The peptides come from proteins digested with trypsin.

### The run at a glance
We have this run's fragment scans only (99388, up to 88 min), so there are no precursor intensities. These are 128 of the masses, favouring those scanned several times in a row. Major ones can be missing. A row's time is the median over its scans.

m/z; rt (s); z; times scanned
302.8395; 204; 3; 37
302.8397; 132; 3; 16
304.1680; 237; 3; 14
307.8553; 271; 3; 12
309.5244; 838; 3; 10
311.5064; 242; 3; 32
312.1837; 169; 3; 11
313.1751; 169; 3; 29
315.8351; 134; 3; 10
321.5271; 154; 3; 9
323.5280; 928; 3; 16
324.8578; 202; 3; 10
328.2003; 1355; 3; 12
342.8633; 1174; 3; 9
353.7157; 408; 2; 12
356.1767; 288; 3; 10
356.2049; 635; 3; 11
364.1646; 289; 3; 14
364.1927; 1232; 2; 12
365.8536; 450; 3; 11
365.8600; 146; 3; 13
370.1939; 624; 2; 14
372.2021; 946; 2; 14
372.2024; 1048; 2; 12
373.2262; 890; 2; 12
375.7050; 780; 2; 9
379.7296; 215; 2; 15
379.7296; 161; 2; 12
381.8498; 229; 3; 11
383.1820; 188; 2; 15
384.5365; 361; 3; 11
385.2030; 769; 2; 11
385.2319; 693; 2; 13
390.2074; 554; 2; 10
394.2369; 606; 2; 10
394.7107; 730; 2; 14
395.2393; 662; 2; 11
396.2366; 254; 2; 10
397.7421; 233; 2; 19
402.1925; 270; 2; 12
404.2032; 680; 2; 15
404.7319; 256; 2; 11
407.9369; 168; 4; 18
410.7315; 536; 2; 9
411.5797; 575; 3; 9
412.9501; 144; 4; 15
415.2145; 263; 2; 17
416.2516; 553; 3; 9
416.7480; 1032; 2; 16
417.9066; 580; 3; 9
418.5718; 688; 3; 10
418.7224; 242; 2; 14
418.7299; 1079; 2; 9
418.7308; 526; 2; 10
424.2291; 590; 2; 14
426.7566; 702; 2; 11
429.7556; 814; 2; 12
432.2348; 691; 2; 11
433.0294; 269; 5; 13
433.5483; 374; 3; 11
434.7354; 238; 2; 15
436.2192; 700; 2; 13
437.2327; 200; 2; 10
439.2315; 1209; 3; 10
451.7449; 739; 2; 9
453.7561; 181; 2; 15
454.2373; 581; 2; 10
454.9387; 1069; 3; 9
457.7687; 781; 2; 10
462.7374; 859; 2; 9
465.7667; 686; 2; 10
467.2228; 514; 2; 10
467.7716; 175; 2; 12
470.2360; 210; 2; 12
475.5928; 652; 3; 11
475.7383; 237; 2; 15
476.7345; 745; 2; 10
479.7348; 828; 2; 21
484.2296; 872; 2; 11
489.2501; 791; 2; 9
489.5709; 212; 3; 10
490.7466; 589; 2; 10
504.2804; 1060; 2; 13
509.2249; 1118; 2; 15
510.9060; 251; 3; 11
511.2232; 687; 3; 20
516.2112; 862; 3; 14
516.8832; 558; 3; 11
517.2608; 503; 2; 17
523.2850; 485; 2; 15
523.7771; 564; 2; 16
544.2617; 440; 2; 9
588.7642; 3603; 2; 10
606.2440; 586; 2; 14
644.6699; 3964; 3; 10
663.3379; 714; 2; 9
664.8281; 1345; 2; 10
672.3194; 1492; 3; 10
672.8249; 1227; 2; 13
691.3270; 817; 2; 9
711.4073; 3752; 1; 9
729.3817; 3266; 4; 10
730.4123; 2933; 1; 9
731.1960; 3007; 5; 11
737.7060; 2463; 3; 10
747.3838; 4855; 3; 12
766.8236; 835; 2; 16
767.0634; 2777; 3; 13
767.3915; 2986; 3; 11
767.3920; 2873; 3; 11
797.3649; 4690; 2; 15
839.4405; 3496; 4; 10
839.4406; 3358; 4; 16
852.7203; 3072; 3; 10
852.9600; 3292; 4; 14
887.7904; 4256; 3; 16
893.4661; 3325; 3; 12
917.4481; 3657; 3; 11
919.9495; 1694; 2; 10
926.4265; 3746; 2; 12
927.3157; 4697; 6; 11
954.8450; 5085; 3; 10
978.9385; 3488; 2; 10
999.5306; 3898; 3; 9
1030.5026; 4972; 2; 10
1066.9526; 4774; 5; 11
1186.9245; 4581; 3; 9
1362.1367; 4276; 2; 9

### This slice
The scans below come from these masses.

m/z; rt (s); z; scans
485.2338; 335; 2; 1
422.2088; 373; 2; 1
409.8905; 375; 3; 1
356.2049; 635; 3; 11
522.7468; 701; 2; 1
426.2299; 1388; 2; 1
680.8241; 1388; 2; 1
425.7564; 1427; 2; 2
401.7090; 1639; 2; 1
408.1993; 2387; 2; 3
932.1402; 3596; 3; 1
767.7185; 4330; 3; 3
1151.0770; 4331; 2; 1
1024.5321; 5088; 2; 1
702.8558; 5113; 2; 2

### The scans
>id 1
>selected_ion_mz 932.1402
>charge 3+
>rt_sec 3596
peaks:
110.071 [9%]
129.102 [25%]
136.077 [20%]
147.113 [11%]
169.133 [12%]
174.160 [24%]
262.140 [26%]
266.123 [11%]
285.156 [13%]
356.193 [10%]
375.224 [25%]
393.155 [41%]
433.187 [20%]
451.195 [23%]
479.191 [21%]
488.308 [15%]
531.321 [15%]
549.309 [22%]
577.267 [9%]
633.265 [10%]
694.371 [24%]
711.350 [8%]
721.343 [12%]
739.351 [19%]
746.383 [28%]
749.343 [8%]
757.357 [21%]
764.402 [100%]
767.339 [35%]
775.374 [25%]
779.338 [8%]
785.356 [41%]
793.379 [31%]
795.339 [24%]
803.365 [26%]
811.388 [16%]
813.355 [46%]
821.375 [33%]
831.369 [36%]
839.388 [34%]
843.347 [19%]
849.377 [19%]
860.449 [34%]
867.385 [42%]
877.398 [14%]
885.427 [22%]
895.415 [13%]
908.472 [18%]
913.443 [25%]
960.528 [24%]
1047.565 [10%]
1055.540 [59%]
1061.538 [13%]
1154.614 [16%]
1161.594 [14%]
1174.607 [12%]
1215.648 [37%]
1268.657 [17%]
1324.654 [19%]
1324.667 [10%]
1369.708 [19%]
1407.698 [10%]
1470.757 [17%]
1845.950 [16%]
Likeliest peptide: HQLAVTNPVSNYTTNVFDVYGVIDK (confident)
Marked peaks: {"y1": 147.11, "y2": 262.14, "y3": 375.22, "y5": 531.32, "y6": 694.37, "y8": 908.47, "y9": 1055.54, "y10": 1154.61, "y11": 1268.66, "y12": 1369.71, "y13": 1470.76, "b2": 266.12, "b5": 549.31, "b7": 764.40, "b9": 960.53, "b10": 1047.57, "b11": 1161.59, "b12": 1324.67, "b24²⁺": 1324.65, "y1-H2O": 129.10, "b13-H2O": 1407.70, "immonium H": 110.07, "immonium Y": 136.08}

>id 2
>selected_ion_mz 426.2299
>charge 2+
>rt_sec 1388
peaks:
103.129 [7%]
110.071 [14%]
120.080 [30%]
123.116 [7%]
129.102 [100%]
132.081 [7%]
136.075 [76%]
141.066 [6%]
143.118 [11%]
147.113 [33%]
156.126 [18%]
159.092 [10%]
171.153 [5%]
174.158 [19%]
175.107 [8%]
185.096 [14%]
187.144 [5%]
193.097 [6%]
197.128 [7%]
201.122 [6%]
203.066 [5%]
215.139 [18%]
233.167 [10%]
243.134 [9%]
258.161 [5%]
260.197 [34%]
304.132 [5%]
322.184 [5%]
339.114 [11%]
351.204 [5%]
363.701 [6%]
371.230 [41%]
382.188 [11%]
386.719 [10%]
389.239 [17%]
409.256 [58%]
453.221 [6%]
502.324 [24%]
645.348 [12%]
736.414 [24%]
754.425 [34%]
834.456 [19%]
Likeliest peptide: EGYLELK (leaning)
Marked peaks: {"y1": 147.11, "y2": 260.20, "y3": 389.24, "y4": 502.32, "y1-H2O": 129.10, "y3-H2O": 371.23, "immonium Y": 136.08}

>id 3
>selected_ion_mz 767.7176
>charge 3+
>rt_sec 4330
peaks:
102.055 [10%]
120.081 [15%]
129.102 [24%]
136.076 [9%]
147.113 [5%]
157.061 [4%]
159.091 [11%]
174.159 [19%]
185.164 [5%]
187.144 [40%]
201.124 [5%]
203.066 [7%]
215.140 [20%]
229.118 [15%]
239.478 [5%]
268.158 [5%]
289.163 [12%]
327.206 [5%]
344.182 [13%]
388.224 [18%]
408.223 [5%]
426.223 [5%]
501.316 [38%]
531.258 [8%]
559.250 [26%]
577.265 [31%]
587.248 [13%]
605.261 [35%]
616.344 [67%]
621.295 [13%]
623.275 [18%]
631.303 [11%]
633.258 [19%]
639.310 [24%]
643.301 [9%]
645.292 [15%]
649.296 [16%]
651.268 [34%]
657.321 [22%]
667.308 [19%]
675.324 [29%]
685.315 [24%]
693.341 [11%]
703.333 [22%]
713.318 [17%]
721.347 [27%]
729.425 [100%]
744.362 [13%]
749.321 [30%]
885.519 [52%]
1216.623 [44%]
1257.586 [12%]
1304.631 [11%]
Likeliest peptide: TLEWDVNNLSDEGVLDLVNR (confident)
Marked peaks: {"y2": 289.16, "y4": 501.32, "y5": 616.34, "y6": 729.43, "y8": 885.52, "y11": 1216.62, "b2": 215.14, "b3": 344.18, "b5": 645.29, "b6": 744.36, "a2": 187.14, "int(LS)": 201.12, "int(SD)": 203.07, "int(LD)": 229.12, "int(LVN)": 327.21, "immonium E": 102.06, "immonium W": 159.09}

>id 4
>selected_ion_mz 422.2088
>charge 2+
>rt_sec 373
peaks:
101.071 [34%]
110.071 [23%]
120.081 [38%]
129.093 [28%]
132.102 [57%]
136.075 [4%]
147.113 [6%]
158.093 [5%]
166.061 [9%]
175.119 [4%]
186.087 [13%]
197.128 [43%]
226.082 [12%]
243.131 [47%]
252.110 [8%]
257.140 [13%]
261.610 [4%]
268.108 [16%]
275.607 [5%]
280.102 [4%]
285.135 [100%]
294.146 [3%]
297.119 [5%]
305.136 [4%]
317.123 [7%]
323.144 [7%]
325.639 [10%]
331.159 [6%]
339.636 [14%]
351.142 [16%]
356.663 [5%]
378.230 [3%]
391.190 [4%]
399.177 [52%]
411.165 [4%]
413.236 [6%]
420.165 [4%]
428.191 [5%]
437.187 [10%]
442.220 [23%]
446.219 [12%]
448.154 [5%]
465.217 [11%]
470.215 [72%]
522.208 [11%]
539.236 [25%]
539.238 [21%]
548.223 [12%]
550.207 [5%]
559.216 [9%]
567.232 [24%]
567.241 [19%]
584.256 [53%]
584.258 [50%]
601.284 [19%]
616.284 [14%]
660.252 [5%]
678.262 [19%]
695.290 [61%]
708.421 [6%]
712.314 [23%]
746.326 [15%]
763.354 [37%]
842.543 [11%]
Likeliest peptide: FHNANQL (fairly confident)
Marked peaks: {"y1": 132.10, "b2": 285.14, "b3": 399.18, "b4": 470.22, "b5": 584.26, "b6": 712.31, "b6²⁺": 356.66, "y2-NH3": 243.13, "b5-NH3": 567.23, "b6-NH3": 695.29, "a2": 257.14, "a4": 442.22, "int(NA-CO)": 158.09, "int(NA)": 186.09, "int(HN)": 252.11, "int(HNA)": 323.14, "int(NANQ)": 428.19, "int(HNAN)": 437.19, "immonium Q": 101.07, "immonium H": 110.07, "immonium F": 120.08}

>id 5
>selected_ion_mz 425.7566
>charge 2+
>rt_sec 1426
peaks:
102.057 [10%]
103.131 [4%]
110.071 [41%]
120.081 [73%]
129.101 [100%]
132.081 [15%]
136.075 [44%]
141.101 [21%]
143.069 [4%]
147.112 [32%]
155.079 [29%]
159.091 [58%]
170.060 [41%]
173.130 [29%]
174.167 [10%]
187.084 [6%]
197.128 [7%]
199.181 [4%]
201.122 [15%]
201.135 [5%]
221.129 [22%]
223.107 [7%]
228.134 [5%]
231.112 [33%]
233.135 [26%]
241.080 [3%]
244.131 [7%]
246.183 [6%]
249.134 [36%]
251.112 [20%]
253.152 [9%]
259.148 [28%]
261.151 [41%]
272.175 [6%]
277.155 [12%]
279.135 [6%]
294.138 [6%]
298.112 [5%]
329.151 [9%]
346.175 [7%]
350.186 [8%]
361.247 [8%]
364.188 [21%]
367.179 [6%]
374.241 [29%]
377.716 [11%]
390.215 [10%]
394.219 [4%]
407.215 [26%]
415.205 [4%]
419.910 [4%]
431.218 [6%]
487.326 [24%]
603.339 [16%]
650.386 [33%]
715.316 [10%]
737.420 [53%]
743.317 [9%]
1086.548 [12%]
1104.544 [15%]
Likeliest peptide: LSYLLNK (confident)
Marked peaks: {"y1": 147.11, "y2": 261.15, "y3": 374.24, "y4": 487.33, "y5": 650.39, "y6": 737.42, "b2": 201.12, "b3": 364.19, "y1-H2O": 129.10, "y2-NH3": 244.13, "b3-H2O": 346.18, "a2": 173.13, "immonium Y": 136.08}

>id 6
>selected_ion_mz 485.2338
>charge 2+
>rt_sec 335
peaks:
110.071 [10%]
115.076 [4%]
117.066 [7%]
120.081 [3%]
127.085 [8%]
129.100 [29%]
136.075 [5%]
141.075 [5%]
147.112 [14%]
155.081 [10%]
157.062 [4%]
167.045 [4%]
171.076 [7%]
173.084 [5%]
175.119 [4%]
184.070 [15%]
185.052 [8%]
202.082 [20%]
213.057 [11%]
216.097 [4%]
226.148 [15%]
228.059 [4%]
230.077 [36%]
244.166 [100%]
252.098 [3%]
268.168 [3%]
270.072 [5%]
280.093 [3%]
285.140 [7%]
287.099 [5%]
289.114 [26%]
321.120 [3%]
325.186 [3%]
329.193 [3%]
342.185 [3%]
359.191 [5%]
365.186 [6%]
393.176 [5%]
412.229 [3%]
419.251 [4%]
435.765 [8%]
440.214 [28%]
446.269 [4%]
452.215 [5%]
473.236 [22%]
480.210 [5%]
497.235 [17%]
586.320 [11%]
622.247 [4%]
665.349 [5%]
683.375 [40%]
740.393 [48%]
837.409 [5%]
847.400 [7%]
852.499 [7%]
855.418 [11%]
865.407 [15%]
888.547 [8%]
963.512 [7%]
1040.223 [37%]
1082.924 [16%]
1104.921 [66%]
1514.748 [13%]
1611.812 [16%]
Likeliest peptide: NDGPINDPK (confident)
Marked peaks: {"y1": 147.11, "y2": 244.17, "y3": 359.19, "y4": 473.24, "y5": 586.32, "y6": 683.38, "y6²⁺": 342.19, "y7": 740.39, "y8": 855.42, "b2": 230.08, "b3": 287.10, "b5": 497.24, "y8-H2O": 837.41, "b3-NH3": 270.07, "b5-NH3": 480.21, "a2": 202.08, "int(GP-CO)": 127.09, "int(GP)": 155.08, "int(PIN)": 325.19, "int(PIND)": 440.21}

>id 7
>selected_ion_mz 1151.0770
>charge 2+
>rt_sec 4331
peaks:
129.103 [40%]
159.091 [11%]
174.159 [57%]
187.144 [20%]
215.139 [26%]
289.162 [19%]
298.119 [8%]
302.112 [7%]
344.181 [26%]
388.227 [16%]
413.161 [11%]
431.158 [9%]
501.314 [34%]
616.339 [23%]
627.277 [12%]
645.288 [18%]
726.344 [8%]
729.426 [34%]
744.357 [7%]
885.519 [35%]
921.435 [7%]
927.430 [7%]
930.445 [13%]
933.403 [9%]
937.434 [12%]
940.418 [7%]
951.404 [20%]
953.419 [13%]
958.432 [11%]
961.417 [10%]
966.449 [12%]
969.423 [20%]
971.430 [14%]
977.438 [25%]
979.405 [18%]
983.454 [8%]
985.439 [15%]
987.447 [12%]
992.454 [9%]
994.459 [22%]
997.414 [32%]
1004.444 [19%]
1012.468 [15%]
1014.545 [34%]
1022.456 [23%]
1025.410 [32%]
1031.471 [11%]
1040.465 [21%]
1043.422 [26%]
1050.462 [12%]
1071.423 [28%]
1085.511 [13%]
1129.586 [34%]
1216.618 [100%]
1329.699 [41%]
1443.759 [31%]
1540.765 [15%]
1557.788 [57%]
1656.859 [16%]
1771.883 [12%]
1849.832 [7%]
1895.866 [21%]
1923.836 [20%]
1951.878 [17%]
Same neutral mass as scan 3, at another charge and at about the same time. Shared peaks include scan 3's b5, b6, y2, y4, y5, y6, y8 and y11.
Likeliest peptide: TLEWDVNNLSDEGVLDLVNR (confident)
Marked peaks: {"y2": 289.16, "y3": 388.23, "y4": 501.31, "y5": 616.34, "y6": 729.43, "y8": 885.52, "y10": 1129.59, "y11": 1216.62, "y12": 1329.70, "y14": 1557.79, "y15": 1656.86, "y16": 1771.88, "b2": 215.14, "b3": 344.18, "b5": 645.29, "b6": 744.36, "y14-NH3": 1540.77, "b5-H2O": 627.28, "b6-H2O": 726.34, "a2": 187.14, "int(WD)": 302.11, "int(EWD)": 431.16, "immonium W": 159.09}

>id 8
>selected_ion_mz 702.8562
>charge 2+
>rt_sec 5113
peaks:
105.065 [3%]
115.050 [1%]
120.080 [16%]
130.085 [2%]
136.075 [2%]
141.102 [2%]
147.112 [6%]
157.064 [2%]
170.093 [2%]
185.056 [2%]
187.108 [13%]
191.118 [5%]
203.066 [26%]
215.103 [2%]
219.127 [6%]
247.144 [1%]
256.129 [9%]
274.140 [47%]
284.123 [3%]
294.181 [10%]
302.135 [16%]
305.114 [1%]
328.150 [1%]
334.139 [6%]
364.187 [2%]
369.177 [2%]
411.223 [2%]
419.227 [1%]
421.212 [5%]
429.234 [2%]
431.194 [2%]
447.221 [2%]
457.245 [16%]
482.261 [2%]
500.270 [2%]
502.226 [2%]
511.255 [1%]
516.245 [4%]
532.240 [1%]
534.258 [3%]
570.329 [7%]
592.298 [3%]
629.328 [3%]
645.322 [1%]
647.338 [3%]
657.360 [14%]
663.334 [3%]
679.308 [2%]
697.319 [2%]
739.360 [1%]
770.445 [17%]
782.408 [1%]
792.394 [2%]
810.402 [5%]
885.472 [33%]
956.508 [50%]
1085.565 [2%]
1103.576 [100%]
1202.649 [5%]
Likeliest peptide: SN[+0.9840]VFADLSLYFK (confident)
Marked peaks: {"y1": 147.11, "y2": 294.18, "y3": 457.25, "y4": 570.33, "y5": 657.36, "y6": 770.45, "y7": 885.47, "y8": 956.51, "y9": 1103.58, "y10": 1202.65, "b2": 203.07, "b3": 302.14, "y1-NH3": 130.09, "y9-H2O": 1085.57, "b2-H2O": 185.06, "b3-H2O": 284.12, "b4-H2O": 431.19, "b5-H2O": 502.23, "a3": 274.14, "int(N[+0.9840]V-CO)": 187.11, "int(N[+0.9840]V)": 215.10, "int(VF)": 247.14, "int(FAD)": 334.14, "int(SLY)": 364.19, "int(DLSL)": 429.23, "int(FADL)": 447.22, "int(SLYF)": 511.26, "immonium F": 120.08, "immonium Y": 136.08}

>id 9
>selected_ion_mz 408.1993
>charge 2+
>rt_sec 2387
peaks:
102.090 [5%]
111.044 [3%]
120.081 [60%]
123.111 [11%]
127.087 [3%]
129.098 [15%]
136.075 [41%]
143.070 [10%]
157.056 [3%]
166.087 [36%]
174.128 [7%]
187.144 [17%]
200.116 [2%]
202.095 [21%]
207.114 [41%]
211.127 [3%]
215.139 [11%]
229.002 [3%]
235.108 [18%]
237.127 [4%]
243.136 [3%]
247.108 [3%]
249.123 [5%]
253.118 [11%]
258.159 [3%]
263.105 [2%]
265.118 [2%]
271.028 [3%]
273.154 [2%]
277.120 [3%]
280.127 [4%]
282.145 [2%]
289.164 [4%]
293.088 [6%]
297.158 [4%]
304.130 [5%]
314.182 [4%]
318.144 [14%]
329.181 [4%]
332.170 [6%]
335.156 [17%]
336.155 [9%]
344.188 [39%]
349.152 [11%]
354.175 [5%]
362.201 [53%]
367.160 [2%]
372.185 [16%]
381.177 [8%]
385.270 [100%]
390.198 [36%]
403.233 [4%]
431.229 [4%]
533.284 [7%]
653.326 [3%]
Likeliest peptide: AYTINSF (fairly confident)
Marked peaks: {"y1": 166.09, "y2": 253.12, "y3": 367.16, "b2": 235.11, "b3": 336.16, "y3-H2O": 349.15, "b3-H2O": 318.14, "b4-H2O": 431.23, "a2": 207.11, "int(TIN)": 329.18, "immonium F": 120.08, "immonium Y": 136.08}

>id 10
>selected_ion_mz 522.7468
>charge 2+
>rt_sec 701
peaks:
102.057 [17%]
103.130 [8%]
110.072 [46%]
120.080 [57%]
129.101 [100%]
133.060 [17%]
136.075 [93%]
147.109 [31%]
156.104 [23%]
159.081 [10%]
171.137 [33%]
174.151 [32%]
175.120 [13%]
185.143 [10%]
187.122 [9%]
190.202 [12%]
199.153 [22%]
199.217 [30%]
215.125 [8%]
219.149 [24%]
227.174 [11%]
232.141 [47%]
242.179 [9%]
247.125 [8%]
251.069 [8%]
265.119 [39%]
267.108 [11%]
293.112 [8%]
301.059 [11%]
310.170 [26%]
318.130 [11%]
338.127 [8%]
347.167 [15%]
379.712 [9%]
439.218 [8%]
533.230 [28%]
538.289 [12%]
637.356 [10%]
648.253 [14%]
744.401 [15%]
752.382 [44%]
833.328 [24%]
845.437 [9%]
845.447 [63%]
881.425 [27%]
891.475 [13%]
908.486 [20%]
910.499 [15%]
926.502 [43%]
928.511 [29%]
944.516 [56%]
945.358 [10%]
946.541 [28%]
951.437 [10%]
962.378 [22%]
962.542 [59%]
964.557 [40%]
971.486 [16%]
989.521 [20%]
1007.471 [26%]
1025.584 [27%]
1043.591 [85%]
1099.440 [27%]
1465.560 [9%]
Likeliest peptide: YEDVVEYK (fairly confident)
Marked peaks: {"y3": 439.22, "y4": 538.29, "y5": 637.36, "y6": 752.38, "y7": 881.43, "b2": 293.11, "y1-H2O": 129.10, "a2": 265.12, "immonium Y": 136.08}

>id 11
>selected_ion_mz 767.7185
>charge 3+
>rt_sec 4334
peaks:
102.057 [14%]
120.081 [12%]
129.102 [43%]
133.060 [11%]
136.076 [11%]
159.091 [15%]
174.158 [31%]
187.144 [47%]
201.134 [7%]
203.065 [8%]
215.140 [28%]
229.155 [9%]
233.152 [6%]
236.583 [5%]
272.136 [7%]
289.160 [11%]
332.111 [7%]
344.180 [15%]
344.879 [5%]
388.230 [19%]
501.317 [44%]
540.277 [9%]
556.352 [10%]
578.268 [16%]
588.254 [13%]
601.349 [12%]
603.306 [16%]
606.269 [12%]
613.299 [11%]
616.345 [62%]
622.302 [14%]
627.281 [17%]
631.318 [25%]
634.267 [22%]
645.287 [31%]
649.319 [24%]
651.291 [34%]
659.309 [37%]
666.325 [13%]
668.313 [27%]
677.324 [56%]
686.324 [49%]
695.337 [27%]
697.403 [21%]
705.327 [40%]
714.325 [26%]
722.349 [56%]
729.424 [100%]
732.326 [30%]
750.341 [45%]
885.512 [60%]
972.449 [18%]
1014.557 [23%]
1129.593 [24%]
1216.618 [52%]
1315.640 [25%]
The same precursor as scan 3 and at about the same time. The peaks in common include that scan's b3, b5, y2, y4, y5, y6, y8 and y11.
Likeliest peptide: TLEWDVNNLSDEGVLDLVNR (confident)
Marked peaks: {"y2": 289.16, "y3": 388.23, "y4": 501.32, "y5": 616.35, "y6": 729.42, "y8": 885.51, "y9": 1014.56, "y10": 1129.59, "y11": 1216.62, "b2": 215.14, "b3": 344.18, "b5": 645.29, "b8": 972.45, "y2-NH3": 272.14, "b5-H2O": 627.28, "a2": 187.14, "int(SD)": 203.07, "int(SDE)": 332.11, "immonium W": 159.09}

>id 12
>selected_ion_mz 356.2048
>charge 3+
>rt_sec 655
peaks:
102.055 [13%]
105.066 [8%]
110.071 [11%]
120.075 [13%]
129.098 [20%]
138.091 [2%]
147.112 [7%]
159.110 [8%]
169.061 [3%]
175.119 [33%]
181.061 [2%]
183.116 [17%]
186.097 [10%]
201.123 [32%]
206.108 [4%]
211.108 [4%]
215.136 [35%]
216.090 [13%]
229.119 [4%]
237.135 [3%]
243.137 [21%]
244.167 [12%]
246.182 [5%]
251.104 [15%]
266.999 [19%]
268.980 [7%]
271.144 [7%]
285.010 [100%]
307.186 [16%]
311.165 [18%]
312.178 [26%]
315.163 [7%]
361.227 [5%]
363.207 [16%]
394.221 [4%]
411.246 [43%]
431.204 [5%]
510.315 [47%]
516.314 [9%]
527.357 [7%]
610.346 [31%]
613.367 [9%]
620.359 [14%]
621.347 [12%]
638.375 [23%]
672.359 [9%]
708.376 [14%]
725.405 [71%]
Likeliest peptide: LEVSQVVHR (confident)
Marked peaks: {"y1": 175.12, "y2": 312.18, "y3": 411.25, "y4": 510.32, "y5": 638.38, "y6": 725.41, "y6²⁺": 363.21, "b2": 243.14, "y3-NH3": 394.22, "y5-NH3": 621.35, "y6-NH3": 708.38, "a2": 215.14, "int(EV-CO)": 201.12, "int(EV-H2O)": 211.11, "int(EV)": 229.12, "int(VH)": 237.14, "immonium E": 102.06, "immonium H": 110.07}

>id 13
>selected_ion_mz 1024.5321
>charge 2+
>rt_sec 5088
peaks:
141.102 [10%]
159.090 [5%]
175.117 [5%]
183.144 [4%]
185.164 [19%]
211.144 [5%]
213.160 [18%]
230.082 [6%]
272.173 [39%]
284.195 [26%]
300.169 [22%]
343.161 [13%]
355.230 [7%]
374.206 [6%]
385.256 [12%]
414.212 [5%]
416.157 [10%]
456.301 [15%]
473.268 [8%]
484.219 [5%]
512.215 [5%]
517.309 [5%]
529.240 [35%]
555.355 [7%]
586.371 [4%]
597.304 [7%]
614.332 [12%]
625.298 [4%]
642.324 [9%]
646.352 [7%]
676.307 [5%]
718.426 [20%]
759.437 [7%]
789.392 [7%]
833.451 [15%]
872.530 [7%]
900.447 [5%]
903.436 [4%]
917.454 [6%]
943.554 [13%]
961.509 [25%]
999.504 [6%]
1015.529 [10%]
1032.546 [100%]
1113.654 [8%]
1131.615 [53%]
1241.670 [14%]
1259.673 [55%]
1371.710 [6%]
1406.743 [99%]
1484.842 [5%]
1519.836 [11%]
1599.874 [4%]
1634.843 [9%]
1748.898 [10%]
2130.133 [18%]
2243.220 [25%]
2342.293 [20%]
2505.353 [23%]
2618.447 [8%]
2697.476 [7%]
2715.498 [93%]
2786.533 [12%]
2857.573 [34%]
Likeliest peptide: LWNDIFQVAQDYVALPR (confident)
Marked peaks: {"y1": 175.12, "y2": 272.17, "y3": 385.26, "y5": 555.36, "y6": 718.43, "y7": 833.45, "y8": 961.51, "y9": 1032.55, "y10": 1131.62, "y11": 1259.67, "y12": 1406.74, "y13": 1519.84, "y14": 1634.84, "y15": 1748.90, "b2": 300.17, "b3": 414.21, "b4": 529.24, "b5": 642.32, "b6": 789.39, "b7": 917.45, "y11-H2O": 1241.67, "b4-NH3": 512.22, "b5-NH3": 625.30, "a5": 614.33, "precursor-H2O²⁺": 1015.53, "int(LP)": 211.14, "int(VAL)": 284.20, "int(NDI)": 343.16, "int(WND)": 416.16, "immonium W": 159.09}

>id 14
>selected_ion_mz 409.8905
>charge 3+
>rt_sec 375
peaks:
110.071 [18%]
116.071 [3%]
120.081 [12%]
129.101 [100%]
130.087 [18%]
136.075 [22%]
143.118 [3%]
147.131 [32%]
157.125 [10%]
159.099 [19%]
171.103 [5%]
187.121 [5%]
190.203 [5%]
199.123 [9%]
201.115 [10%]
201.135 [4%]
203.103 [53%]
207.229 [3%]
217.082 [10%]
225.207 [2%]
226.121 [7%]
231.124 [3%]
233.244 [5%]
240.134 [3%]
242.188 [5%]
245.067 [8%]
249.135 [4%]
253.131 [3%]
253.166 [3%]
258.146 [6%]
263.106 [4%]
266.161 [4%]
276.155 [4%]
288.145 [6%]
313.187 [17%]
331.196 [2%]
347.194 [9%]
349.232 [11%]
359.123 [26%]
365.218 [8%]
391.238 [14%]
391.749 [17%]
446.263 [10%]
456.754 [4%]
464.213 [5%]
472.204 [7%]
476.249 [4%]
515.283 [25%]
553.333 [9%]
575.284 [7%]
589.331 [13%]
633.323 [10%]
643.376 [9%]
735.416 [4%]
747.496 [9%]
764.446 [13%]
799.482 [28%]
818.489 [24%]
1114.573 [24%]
Likeliest peptide: KWVFYGGLEK selected as M+1 (doubtful)
Marked peaks: {"y2": 276.16, "y4": 446.26, "y8²⁺": 456.75, "b8²⁺": 476.25, "y1-H2O": 129.10, "y1-NH3": 130.09, "y2-H2O": 258.15, "immonium F": 120.08, "immonium Y": 136.08}

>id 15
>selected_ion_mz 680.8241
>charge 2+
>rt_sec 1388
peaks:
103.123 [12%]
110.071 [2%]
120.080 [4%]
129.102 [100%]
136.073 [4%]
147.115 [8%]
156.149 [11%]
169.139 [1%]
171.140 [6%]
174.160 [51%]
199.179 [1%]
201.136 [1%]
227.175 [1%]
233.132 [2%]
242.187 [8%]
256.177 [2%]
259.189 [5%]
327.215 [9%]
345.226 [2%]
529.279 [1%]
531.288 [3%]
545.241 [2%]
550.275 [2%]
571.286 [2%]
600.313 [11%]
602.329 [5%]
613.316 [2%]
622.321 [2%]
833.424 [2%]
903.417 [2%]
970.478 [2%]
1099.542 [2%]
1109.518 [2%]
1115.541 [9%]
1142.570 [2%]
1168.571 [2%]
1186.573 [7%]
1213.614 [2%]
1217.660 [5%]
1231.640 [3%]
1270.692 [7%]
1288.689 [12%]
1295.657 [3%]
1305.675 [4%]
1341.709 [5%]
Likeliest peptide: M[+15.9949]LEHYVNYFK selected as M+1 (fairly confident)
Marked peaks: {"y1": 147.12, "y4": 571.29, "y6": 833.42, "y7": 970.48, "y8": 1099.54, "y8²⁺": 550.28, "b7": 903.42, "a2": 233.13, "immonium H": 110.07, "immonium F": 120.08, "immonium Y": 136.07}

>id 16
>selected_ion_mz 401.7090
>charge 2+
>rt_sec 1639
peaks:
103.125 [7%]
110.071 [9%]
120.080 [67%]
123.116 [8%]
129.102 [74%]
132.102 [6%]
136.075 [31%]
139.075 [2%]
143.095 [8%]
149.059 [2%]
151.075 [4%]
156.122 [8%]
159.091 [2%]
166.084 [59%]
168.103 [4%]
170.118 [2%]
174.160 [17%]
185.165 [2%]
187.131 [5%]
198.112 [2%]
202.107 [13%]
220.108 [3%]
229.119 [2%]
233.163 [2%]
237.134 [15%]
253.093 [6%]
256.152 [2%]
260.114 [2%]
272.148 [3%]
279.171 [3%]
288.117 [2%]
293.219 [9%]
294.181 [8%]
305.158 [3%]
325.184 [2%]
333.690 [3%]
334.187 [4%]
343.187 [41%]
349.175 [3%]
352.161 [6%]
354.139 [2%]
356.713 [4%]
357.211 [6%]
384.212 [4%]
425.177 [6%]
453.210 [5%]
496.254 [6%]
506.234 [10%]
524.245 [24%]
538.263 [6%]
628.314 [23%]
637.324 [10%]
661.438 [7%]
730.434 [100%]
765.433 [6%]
Likeliest peptide: VHDTALF (fairly confident)
Marked peaks: {"y1": 166.08, "y2": 279.17, "b2": 237.13, "b3": 352.16, "b4": 453.21, "b5": 524.25, "b6": 637.32, "b5-H2O": 506.23, "a5": 496.25, "int(DTA)": 288.12, "int(HDT)": 354.14, "int(HDTA)": 425.18, "immonium H": 110.07, "immonium F": 120.08}

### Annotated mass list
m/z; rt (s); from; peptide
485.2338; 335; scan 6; NDGPINDPK
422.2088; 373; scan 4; FHNANQL
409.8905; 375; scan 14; KWVFYGGLEK selected as M+1 (only a guess)
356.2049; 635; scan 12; LEVSQVVHR
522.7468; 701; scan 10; YEDVVEYK
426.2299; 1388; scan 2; EGYLELK (uncertain)
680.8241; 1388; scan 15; M[+15.9949]LEHYVNYFK selected as M+1
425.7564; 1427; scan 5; LSYLLNK
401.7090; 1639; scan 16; VHDTALF
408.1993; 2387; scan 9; AYTINSF
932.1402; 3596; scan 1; HQLAVTNPVSNYTTNVFDVYGVIDK
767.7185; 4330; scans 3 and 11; TLEWDVNNLSDEGVLDLVNR
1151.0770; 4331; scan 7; TLEWDVNNLSDEGVLDLVNR
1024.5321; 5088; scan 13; LWNDIFQVAQDYVALPR
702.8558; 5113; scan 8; SN[+0.9840]VFADLSLYFK